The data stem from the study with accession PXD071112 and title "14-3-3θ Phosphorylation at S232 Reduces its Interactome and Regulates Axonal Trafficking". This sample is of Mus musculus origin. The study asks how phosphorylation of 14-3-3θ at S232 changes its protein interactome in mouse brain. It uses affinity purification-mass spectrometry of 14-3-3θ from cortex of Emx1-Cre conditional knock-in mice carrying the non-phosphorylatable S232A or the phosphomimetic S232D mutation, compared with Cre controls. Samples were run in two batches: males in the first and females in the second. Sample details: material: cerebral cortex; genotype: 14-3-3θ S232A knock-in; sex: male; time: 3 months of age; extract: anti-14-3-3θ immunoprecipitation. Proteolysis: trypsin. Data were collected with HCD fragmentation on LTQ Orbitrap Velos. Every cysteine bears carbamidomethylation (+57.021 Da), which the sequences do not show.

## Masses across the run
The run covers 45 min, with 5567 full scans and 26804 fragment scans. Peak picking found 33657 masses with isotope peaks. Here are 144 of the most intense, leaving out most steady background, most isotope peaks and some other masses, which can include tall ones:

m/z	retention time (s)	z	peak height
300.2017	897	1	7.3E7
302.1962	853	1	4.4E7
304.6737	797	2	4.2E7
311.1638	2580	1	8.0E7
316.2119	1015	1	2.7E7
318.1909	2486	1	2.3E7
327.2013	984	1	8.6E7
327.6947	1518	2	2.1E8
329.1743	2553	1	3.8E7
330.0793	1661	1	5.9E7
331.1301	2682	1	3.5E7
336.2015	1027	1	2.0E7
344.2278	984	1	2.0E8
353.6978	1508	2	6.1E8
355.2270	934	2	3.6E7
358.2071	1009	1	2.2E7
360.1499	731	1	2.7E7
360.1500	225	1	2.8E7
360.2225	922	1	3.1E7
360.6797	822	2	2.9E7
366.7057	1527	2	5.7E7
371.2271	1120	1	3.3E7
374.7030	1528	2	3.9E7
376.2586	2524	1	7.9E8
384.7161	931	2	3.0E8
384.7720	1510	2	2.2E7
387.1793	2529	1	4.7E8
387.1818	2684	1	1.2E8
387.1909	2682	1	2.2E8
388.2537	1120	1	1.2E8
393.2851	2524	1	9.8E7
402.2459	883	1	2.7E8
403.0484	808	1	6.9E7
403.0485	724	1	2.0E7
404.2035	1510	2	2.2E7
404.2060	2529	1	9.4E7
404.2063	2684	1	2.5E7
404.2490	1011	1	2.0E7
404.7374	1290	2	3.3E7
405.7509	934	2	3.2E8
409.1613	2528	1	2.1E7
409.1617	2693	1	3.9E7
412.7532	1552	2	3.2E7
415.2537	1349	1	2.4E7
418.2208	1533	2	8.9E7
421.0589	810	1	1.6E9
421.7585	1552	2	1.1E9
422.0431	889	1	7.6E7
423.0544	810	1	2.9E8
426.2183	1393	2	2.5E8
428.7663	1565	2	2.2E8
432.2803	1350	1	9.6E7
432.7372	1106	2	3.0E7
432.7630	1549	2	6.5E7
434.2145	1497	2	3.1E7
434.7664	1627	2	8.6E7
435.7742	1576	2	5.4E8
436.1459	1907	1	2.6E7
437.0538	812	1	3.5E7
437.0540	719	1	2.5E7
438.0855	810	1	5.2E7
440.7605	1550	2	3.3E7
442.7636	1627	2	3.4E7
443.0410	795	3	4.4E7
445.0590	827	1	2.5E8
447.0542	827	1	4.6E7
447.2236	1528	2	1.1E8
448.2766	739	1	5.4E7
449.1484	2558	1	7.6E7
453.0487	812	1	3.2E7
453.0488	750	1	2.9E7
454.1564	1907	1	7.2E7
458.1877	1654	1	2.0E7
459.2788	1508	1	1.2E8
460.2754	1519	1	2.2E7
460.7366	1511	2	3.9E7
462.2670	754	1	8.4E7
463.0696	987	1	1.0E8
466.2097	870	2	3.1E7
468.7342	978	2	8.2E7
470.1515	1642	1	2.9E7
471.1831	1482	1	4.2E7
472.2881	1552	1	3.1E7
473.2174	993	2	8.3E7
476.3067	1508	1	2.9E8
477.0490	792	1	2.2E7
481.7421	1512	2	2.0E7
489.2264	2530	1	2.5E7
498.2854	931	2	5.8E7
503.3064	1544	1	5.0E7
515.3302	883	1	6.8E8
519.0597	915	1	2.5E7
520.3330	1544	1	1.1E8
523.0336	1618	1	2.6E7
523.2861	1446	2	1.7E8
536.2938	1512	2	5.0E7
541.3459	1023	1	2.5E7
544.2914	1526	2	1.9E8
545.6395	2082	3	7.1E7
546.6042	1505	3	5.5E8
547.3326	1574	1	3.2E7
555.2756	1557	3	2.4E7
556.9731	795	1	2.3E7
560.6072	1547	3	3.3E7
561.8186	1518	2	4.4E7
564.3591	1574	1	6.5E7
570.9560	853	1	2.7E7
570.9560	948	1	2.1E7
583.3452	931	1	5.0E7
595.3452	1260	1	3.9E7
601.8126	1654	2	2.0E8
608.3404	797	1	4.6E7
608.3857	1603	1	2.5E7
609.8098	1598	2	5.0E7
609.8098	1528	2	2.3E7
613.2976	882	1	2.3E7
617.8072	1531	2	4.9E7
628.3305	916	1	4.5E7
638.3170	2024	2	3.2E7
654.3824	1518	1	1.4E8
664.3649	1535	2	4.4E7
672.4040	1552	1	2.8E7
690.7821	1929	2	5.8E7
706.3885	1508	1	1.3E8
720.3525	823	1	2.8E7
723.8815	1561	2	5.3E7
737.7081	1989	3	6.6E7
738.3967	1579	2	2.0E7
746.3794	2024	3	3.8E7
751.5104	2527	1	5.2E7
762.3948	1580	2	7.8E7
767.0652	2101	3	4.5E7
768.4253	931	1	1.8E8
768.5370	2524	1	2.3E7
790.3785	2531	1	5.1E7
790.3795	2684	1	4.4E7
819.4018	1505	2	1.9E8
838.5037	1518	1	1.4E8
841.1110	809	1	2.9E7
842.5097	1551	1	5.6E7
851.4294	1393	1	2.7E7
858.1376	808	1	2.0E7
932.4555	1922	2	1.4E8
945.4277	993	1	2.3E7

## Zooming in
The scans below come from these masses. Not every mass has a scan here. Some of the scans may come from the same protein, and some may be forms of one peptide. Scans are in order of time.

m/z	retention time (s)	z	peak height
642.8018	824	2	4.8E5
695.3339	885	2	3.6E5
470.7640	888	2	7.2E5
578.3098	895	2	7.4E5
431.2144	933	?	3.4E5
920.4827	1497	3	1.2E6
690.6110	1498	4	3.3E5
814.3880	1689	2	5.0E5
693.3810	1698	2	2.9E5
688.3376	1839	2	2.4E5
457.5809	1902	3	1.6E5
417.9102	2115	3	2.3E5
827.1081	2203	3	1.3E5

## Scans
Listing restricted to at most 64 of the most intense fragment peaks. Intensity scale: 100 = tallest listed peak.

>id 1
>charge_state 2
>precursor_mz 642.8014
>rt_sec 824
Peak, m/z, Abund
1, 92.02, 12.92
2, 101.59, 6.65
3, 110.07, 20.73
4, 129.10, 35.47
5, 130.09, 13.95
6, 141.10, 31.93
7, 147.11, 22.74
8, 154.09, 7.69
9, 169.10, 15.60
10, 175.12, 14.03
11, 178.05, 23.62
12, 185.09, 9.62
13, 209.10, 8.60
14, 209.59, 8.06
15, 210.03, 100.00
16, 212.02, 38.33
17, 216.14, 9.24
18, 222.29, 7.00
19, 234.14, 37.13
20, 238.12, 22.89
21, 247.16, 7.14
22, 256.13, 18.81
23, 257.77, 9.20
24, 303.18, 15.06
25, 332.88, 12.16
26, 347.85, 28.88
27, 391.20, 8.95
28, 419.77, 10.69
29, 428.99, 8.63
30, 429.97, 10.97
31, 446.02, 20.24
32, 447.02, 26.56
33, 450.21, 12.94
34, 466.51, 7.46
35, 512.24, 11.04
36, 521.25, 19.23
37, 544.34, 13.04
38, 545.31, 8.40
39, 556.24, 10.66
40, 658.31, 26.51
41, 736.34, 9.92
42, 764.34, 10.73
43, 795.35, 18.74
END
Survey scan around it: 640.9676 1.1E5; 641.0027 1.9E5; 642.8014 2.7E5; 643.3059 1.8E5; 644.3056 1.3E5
Candidate sequences:
1. APSAYHHASESK (confident)
From: Protein bassoon (Bsn, O88737)
Identified fragments:
* 110.07 = Imm-H
* 129.10 = y1-H2O
* 130.09 = y1-NH3
* 141.10 = a2
* 147.11 = y1
* 169.10 = b2
* 216.14 = y2-H2O
* 234.14 = y2
* 238.12 = b3-H2O
* 256.13 = b3
* 450.21 = y4
* 521.25 = y5
* 556.24 = int. PSAYH
* 658.31 = y6
* 736.34 = a7
* 764.34 = b7
* 795.35 = y7

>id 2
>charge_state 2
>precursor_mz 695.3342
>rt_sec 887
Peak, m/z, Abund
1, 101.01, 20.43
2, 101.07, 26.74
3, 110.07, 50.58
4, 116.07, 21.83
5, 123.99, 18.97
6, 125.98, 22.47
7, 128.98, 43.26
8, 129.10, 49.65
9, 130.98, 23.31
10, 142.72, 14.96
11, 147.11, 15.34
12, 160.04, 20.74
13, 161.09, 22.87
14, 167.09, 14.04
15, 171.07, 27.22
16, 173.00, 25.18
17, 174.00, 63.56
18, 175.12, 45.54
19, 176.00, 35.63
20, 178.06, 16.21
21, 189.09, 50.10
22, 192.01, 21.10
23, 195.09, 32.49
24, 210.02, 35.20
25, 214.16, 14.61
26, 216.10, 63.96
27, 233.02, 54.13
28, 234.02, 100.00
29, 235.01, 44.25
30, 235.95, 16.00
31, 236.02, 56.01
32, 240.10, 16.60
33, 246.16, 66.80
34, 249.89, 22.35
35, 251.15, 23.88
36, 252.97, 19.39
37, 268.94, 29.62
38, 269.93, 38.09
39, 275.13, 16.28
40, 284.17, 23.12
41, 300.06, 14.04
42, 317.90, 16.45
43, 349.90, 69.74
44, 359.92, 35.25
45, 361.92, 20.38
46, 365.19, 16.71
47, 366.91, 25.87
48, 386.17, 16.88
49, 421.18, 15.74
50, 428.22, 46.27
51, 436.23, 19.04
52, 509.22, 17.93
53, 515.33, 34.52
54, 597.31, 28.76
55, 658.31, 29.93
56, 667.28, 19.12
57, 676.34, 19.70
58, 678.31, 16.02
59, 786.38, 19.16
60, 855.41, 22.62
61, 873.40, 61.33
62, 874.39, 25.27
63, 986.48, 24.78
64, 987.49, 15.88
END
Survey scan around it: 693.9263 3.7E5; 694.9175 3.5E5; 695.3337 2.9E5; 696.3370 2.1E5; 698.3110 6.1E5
Candidate sequences:
1. STSQLSQTESGHK (confident)
From: Regulating synaptic membrane exocytosis protein 1 (Rims1, Q99NE5)
Identified fragments:
* 101.07 = Imm-Q
* 110.07 = Imm-H
* 129.10 = y1-H2O
* 147.11 = y1
* 161.09 = a2
* 171.07 = b2-H2O
* 189.09 = b2
* 284.17 = y2
* 386.17 = b4-H2O
* 428.22 = y4
* 658.31 = y6
* 786.38 = y7
* 873.40 = y8
* 874.39 = y8 isotope
* 986.48 = y9
* 987.49 = y9 isotope

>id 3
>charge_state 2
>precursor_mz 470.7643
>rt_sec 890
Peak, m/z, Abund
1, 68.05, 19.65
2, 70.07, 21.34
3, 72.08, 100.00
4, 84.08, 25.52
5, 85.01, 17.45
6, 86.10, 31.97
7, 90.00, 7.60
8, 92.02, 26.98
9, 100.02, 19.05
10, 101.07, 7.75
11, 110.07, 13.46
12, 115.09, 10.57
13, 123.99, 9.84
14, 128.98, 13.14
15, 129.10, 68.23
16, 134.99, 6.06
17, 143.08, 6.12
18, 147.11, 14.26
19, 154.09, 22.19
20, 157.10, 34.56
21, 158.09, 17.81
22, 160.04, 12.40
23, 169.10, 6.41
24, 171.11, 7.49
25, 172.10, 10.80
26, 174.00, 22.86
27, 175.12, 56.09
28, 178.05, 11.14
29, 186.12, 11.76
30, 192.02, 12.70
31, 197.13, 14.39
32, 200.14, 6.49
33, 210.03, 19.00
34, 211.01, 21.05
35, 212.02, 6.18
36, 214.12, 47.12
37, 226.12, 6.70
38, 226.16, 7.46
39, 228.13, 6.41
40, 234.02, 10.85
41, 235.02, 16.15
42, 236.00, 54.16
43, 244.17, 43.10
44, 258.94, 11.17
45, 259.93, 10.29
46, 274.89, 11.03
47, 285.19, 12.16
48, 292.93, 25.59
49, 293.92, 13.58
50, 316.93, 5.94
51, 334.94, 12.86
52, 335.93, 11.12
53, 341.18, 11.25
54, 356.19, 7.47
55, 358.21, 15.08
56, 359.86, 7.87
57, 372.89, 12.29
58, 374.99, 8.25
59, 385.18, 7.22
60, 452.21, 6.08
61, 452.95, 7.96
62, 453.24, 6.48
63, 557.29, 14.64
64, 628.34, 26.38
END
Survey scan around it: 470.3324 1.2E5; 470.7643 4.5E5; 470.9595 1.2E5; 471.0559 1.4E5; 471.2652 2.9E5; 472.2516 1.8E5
Candidate sequences:
1. VGGVAAQNPK (confident)
From: DENN domain containing 4A (Dennd4a, E9Q8V6)
Identified fragments:
* 70.07 = Imm-P
* 72.08 = Imm-V
* 84.08 = Imm-K-NH3
* 101.07 = Imm-Q
* 129.10 = a2
* 147.11 = y1
* 157.10 = b2
* 186.12 = a3
* 214.12 = b3
* 226.16 = y2-H2O
* 228.13 = int. GVA
* 244.17 = y2
* 341.18 = y3-NH3
* 358.21 = y3
* 385.18 = int. AAQN
* 557.29 = y5
* 628.34 = y6

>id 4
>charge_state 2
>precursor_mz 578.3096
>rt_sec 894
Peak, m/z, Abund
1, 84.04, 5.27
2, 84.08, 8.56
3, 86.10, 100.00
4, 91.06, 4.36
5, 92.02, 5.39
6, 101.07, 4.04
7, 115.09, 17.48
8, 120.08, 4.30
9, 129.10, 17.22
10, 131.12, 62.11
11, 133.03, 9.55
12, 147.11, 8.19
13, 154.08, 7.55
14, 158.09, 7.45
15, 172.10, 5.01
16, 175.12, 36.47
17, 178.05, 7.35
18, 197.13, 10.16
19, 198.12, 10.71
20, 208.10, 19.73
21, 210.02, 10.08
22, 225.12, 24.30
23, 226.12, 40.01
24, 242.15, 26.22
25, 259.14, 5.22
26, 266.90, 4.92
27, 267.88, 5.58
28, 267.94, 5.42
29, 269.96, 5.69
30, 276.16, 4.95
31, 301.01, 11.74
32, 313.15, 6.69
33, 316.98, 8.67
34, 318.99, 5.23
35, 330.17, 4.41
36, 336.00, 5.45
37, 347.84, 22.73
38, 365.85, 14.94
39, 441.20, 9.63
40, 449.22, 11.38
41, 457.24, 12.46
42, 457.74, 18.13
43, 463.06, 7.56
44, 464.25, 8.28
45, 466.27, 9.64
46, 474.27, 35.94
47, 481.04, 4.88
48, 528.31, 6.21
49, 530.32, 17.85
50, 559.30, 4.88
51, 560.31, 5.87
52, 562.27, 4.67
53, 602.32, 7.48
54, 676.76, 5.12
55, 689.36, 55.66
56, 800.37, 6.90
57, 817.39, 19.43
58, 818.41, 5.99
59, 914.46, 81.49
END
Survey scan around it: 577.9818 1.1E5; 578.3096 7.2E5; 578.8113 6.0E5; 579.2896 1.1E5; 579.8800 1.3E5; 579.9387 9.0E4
Candidate sequences:
1. LQPQSQPTTR (confident)
From: Protein bassoon (Bsn, O88737)
Identified fragments:
* 84.04 = Imm-Q-NH3
* 86.10 = Imm-L/I
* 101.07 = Imm-Q
* 158.09 = y1-NH3
* 175.12 = y1
* 198.12 = int. QP-CO
* 225.12 = b2-NH3
* 226.12 = int. QP
* 242.15 = b2
* 259.14 = y2-NH3
* 276.16 = y2
* 313.15 = int. PQS
* 441.20 = int. QPQS
* 449.22 = y8-NH3^2+
* 457.24 = y4-NH3
* 457.74 = y8^2+
* 474.27 = y4
* 602.32 = y5
* 689.36 = y6
* 914.46 = y8

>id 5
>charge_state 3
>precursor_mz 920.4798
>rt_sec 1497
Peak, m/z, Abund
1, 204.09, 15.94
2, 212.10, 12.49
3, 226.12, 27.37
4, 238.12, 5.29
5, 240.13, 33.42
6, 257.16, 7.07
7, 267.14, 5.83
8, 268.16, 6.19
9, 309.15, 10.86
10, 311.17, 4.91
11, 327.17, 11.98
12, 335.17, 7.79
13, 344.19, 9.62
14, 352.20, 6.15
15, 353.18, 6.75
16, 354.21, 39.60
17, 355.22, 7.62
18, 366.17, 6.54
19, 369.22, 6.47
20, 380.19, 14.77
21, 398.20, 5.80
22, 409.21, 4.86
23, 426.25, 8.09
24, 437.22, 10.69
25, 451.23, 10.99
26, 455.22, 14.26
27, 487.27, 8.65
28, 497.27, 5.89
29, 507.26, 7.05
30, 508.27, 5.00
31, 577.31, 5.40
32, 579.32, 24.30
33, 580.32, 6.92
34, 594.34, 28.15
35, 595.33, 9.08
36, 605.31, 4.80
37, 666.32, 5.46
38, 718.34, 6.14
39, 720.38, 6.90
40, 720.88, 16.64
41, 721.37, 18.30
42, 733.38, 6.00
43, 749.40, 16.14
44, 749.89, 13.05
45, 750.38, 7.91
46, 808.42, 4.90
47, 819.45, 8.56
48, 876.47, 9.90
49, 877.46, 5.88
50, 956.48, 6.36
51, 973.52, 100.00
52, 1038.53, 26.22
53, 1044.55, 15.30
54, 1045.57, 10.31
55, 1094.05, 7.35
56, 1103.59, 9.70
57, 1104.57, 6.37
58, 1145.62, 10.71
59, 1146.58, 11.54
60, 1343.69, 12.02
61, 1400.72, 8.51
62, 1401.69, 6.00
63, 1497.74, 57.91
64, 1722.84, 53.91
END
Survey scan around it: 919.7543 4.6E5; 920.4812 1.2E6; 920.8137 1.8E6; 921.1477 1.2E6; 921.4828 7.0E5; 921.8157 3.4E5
Candidate sequences:
1. GTAPAASQPAGKPQPGPTTAPGPQPAGPPR (confident)
From: Protein bassoon (Bsn, O88737)
Identified fragments:
* 212.10 = b3-H2O
* 226.12 = int. QP
* 240.13 = int. APA
* 257.16 = int. AGK
* 309.15 = b4-H2O
* 311.17 = int. APAA
* 327.17 = b4
* 352.20 = y3-NH3
* 353.18 = y7-NH3^2+
* 354.21 = int. KPQ
* 355.22 = int. KPQ isotope
* 369.22 = y3
* 380.19 = b5-H2O
* 398.20 = b5
* 409.21 = y4-NH3
* 426.25 = y4
* 451.23 = b6-H2O
* 455.22 = int. PAASQ
* 487.27 = y10^2+
* 497.27 = y5
* 577.31 = y6-NH3
* 579.32 = int. PAGKPQ
* 580.32 = int. PAGKPQ isotope
* 594.34 = y6
* 595.33 = y6 isotope
* 666.32 = b8-H2O
* 749.40 = y16^2+
* 749.89 = y16^2+ isotope
* 819.45 = y8
* 876.47 = y9
* 877.46 = y9 isotope
* 956.48 = y10-NH3
* 973.52 = y10
* 1038.53 = y22^2+
* 1044.55 = y11
* 1045.57 = y11 isotope
* 1094.05 = y23-NH3^2+
* 1145.62 = y12
* 1343.69 = y14
* 1400.72 = y15
* 1497.74 = y16
* 1722.84 = y18

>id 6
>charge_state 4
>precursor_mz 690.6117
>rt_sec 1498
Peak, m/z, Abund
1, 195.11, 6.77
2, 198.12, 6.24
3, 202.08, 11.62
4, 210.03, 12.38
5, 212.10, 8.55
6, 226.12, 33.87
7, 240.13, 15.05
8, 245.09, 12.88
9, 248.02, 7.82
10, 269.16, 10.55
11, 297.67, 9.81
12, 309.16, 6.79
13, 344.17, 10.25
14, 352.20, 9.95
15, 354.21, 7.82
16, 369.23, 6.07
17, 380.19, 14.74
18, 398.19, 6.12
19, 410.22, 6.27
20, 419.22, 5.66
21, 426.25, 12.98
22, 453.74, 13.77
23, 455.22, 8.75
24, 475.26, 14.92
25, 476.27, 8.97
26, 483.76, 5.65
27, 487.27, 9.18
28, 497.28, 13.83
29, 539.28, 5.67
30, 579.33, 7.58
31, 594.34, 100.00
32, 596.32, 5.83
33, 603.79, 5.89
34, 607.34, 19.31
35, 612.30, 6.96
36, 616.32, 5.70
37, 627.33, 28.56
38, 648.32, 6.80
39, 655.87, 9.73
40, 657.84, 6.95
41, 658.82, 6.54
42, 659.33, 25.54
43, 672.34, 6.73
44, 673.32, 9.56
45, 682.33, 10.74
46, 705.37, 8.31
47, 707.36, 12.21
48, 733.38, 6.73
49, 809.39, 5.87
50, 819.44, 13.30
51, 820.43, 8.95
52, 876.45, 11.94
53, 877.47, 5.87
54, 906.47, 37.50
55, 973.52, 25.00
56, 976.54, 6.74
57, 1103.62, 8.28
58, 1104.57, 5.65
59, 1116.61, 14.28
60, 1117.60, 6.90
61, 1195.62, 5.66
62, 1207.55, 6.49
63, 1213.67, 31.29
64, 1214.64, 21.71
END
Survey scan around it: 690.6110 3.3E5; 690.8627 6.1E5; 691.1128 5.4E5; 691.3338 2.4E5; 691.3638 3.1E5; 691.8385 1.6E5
Same neutral mass as scan 5, in a different charge state and at about the same time. Recurring here: scan 5's y3, y4, y5, y6, y8, y9, y10 and y10^2+.
Candidate sequences:
1. GTAPAASQPAGKPQPGPTTAPGPQPAGPPR (probable)
From: Protein bassoon (Bsn, O88737)
Identified fragments:
* 212.10 = b3-H2O
* 226.12 = int. PAG
* 240.13 = int. APA
* 297.67 = y6^2+
* 309.16 = b4-H2O
* 352.20 = y3-NH3
* 354.21 = int. KPQ
* 369.23 = y3
* 380.19 = b5-H2O
* 398.19 = b5
* 410.22 = y8^2+
* 426.25 = y4
* 455.22 = int. PAASQ
* 487.27 = y10^2+
* 497.28 = y5
* 579.33 = int. PAGKPQ
* 594.34 = y6
* 672.34 = y14^2+
* 705.37 = y7-NH3
* 819.44 = y8
* 876.45 = y9
* 973.52 = y10
* 1116.61 = b13-H2O
* 1117.60 = b13-NH3

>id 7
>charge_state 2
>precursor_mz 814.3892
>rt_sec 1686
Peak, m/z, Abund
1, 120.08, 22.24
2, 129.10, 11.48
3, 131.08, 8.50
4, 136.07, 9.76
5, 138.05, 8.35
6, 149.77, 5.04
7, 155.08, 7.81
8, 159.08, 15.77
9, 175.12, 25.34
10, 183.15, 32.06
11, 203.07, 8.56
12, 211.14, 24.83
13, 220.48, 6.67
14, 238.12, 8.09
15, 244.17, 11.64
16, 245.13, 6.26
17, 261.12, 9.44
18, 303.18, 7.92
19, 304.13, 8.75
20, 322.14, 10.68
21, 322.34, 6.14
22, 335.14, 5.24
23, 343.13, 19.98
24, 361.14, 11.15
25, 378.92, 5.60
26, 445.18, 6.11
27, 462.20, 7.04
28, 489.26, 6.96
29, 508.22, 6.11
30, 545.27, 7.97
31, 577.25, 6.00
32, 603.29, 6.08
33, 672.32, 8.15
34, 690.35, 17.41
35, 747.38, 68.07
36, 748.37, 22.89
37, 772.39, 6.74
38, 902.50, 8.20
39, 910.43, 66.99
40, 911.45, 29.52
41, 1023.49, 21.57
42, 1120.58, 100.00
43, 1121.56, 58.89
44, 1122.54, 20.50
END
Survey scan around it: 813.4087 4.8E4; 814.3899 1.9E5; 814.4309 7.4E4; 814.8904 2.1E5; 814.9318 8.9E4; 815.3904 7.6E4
Candidate sequences:
1. GTSDFPLYGGGSSVQR (confident)
From: Alsin (Als2, Q920R0)
Identified fragments:
* 120.08 = Imm-F
* 131.08 = a2
* 136.07 = Imm-Y
* 159.08 = b2
* 175.12 = y1
* 183.15 = int. PL-CO
* 203.07 = int. SD
* 211.14 = int. PL
* 245.13 = int. FP
* 303.18 = y2
* 335.14 = int. YGGG
* 343.13 = b4-H2O
* 361.14 = b4
* 545.27 = int. PLYGGG
* 690.35 = y7
* 747.38 = y8
* 748.37 = y8 isotope
* 910.43 = y9
* 911.45 = y9 isotope
* 1120.58 = y11

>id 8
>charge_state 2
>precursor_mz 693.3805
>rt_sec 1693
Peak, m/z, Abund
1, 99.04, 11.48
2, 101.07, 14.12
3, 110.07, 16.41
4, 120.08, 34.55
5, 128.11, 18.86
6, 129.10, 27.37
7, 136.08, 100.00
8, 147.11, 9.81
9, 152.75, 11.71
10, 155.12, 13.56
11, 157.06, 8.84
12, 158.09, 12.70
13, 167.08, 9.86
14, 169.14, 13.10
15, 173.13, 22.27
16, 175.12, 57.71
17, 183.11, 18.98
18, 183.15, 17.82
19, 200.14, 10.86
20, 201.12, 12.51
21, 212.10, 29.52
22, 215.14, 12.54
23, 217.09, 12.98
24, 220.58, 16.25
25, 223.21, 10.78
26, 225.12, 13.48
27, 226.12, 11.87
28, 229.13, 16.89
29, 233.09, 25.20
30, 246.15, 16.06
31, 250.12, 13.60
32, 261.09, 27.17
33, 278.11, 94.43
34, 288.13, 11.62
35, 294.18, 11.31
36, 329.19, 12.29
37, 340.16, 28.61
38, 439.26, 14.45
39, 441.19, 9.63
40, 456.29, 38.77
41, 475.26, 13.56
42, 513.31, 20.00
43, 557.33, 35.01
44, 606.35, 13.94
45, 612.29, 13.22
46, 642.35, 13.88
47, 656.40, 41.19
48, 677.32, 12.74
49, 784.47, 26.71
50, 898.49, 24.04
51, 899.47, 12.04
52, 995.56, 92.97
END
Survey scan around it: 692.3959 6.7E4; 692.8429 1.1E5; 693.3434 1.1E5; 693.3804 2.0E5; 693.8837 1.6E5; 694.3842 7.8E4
Candidate sequences:
1. YNLPNQVTPLAR (confident)
From: Protein bassoon (Bsn, O88737)
Identified fragments:
* 101.07 = Imm-Q
* 136.08 = Imm-Y
* 158.09 = y1-NH3
* 173.13 = int. VT-CO
* 175.12 = y1
* 183.11 = int. VT-H2O
* 201.12 = int. VT
* 212.10 = int. PN
* 229.13 = y2-NH3
* 246.15 = y2
* 250.12 = a2
* 261.09 = b2-NH3
* 278.11 = b2
* 340.16 = int. PNQ
* 439.26 = y4-NH3
* 456.29 = y4
* 557.33 = y5
* 656.40 = y6
* 784.47 = y7
* 898.49 = y8
* 995.56 = y9

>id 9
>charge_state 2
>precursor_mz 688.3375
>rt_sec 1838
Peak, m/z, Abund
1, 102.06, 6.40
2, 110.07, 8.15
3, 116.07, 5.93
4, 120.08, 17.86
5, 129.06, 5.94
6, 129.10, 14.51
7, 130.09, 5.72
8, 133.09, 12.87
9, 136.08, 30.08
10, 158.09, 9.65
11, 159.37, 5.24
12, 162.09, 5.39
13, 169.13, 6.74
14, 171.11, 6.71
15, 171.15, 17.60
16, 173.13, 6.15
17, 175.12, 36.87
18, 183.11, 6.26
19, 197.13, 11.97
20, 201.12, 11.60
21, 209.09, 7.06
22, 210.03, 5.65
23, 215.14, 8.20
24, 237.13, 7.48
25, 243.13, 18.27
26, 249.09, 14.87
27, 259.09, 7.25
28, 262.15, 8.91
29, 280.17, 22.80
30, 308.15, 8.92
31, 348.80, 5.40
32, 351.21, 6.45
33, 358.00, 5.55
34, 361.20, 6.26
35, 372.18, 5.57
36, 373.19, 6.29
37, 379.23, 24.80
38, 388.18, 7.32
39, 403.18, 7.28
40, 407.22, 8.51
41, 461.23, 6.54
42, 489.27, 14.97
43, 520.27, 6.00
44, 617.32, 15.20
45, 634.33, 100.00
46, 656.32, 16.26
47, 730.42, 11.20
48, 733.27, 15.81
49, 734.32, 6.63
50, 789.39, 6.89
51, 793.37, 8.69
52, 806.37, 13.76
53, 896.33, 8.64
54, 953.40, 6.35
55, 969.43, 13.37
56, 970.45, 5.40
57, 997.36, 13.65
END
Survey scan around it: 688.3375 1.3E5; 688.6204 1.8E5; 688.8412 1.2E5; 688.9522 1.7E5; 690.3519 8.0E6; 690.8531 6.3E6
Candidate sequences:
1. (-17.03)-QPVVYGDPFQSR (confident)
From: Protein bassoon (Bsn, O88737)
Identified fragments:
* 120.08 = Imm-F
* 136.08 = Imm-Y
* 158.09 = y1-NH3
* 169.13 = int. PV-CO
* 175.12 = y1
* 197.13 = int. PV
* 209.09 = b2
* 262.15 = y2
* 280.17 = a3
* 308.15 = b3
* 373.19 = y3-NH3
* 379.23 = a4
* 407.22 = b4
* 634.33 = y5
* 806.37 = y7
* 969.43 = y8

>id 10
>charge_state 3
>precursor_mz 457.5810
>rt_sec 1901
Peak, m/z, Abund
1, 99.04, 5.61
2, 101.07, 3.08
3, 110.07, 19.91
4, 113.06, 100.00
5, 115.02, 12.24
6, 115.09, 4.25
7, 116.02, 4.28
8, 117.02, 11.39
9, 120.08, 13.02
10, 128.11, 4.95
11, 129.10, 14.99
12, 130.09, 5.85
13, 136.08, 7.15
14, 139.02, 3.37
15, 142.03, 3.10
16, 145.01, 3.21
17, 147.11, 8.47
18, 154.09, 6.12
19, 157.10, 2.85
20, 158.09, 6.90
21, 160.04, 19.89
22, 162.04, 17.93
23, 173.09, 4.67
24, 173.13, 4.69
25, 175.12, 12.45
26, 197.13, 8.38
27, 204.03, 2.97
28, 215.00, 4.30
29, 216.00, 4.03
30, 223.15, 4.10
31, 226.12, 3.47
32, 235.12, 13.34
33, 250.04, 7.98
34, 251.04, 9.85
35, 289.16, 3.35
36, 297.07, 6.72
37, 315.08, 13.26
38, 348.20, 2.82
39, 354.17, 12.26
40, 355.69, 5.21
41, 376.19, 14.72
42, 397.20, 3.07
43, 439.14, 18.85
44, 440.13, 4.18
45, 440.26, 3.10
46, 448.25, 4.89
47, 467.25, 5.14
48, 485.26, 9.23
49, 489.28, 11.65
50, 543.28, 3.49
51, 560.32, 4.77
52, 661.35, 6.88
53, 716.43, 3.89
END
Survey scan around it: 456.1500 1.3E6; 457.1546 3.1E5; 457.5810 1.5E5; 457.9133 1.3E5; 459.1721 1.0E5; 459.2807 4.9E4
Candidate sequences:
1. HPHLPQTALSGGR (confident)
From: DENN domain containing 4A (Dennd4a, E9Q8V6)
Identified fragments:
* 101.07 = Imm-Q
* 110.07 = Imm-H
* 158.09 = y1-NH3
* 175.12 = y1
* 235.12 = b2
* 289.16 = y3
* 348.20 = int. PHL
* 354.17 = b3-H2O
* 355.69 = b6^2+
* 376.19 = y4
* 397.20 = b7-H2O^2+
* 440.26 = int. LPQT
* 467.25 = b4-H2O
* 485.26 = b4
* 489.28 = y5
* 543.28 = y6-NH3
* 560.32 = y6
* 661.35 = y7

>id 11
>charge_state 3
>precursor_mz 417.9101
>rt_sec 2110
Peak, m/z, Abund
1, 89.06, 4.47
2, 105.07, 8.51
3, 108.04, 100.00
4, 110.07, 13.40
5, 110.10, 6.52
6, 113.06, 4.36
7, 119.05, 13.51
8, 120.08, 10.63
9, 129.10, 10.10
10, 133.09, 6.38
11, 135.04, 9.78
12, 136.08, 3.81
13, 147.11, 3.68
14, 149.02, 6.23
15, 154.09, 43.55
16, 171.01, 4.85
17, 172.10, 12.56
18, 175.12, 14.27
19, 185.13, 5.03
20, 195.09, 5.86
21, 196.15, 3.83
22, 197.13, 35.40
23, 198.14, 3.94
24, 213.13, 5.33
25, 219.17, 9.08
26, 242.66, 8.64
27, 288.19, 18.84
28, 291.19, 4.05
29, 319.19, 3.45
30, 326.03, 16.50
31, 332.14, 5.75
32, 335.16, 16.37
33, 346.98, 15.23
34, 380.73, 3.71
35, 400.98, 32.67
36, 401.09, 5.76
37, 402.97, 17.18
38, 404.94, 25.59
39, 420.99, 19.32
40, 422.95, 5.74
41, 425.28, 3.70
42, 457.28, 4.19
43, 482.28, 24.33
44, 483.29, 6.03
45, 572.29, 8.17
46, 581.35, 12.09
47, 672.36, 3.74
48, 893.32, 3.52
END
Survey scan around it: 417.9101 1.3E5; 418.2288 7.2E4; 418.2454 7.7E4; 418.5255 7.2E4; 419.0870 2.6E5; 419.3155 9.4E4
Candidate sequences:
1. KGSLADVVGHLR (confident)
From: Regulating synaptic membrane exocytosis protein 1 (Rims1, Q99NE5)
Identified fragments:
* 110.07 = Imm-H
* 175.12 = y1
* 213.13 = y3^2+
* 288.19 = y2
* 291.19 = y5^2+
* 425.28 = y3
* 457.28 = b5
* 482.28 = y4
* 483.29 = y4 isotope
* 572.29 = b6
* 581.35 = y5

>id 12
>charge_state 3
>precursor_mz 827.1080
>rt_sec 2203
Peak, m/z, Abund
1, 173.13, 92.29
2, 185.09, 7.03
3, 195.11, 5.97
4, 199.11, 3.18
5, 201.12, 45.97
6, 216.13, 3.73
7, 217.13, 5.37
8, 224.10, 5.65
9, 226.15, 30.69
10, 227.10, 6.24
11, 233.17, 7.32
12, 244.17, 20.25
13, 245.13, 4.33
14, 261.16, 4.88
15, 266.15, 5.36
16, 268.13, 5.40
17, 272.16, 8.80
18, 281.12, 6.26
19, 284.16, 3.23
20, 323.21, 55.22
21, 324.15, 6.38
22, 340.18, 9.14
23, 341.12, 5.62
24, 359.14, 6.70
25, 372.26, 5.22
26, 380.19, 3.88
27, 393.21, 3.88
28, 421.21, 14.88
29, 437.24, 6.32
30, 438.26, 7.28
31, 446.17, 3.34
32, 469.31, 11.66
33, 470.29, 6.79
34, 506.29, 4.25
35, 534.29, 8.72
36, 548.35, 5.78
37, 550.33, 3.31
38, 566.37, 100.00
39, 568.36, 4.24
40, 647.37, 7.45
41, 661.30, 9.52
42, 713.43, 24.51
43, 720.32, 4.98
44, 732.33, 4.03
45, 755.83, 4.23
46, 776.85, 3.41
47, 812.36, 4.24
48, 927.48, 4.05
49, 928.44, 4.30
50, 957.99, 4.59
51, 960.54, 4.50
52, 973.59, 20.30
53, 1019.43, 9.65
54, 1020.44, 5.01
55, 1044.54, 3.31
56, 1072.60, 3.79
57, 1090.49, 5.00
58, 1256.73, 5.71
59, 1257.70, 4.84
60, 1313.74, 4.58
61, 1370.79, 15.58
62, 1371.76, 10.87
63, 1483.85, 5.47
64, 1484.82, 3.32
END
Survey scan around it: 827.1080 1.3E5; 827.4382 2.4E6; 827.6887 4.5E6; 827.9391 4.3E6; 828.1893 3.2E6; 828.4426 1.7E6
Candidate sequences:
1. LPKMPEMTM(+15.99)PDIRLPEVQLPK (unlikely)
2. GLLGPKGPPGPPGPPGVTGM(+15.99)DGQPGPK picked at isotope +1 (unlikely)
More than one sequence is compatible with the scan.
Identified fragments (top candidate):
* 226.15 = y2-H2O
* 244.17 = y2
* 284.16 = b5^2+
* 340.18 = b6-NH3^2+
* 470.29 = b4
* 713.43 = y6
* 928.44 = b8

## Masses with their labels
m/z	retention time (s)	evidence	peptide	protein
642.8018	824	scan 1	APSAYHHASESK	Bsn
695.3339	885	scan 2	STSQLSQTESGHK	Rims1
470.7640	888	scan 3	VGGVAAQNPK	Dennd4a
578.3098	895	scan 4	LQPQSQPTTR	Bsn
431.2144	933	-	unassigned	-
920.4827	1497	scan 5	GTAPAASQPAGKPQPGPTTAPGPQPAGPPR	Bsn
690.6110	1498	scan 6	GTAPAASQPAGKPQPGPTTAPGPQPAGPPR	Bsn
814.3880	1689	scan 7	GTSDFPLYGGGSSVQR	Als2
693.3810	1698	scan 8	YNLPNQVTPLAR	Bsn
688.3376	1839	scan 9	(-17.03)-QPVVYGDPFQSR	Bsn
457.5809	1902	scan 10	HPHLPQTALSGGR	Dennd4a
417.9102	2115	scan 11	KGSLADVVGHLR	Rims1
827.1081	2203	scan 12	LPKMPEMTM(+15.99)PDIRLPEVQLPK (only a guess)	-

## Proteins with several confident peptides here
- Scans 1, 4, 5, 6, 8 and 9: 5 peptides of Protein bassoon (Bsn, O88737). These scans cover residues 1752-1763, 1807-1818, 3720-3731 and 3814-3853 of its 3942 residues.
- Scans 2 and 11: 2 peptides of Regulating synaptic membrane exocytosis protein 1 (Rims1, Q99NE5). These scans cover residues 475-486 and 1219-1231 of its 1463 residues.
- Scans 3 and 10: 2 peptides of DENN domain containing 4A (Dennd4a, E9Q8V6). These scans cover residues 892-904 and 1135-1144 of its 1869 residues.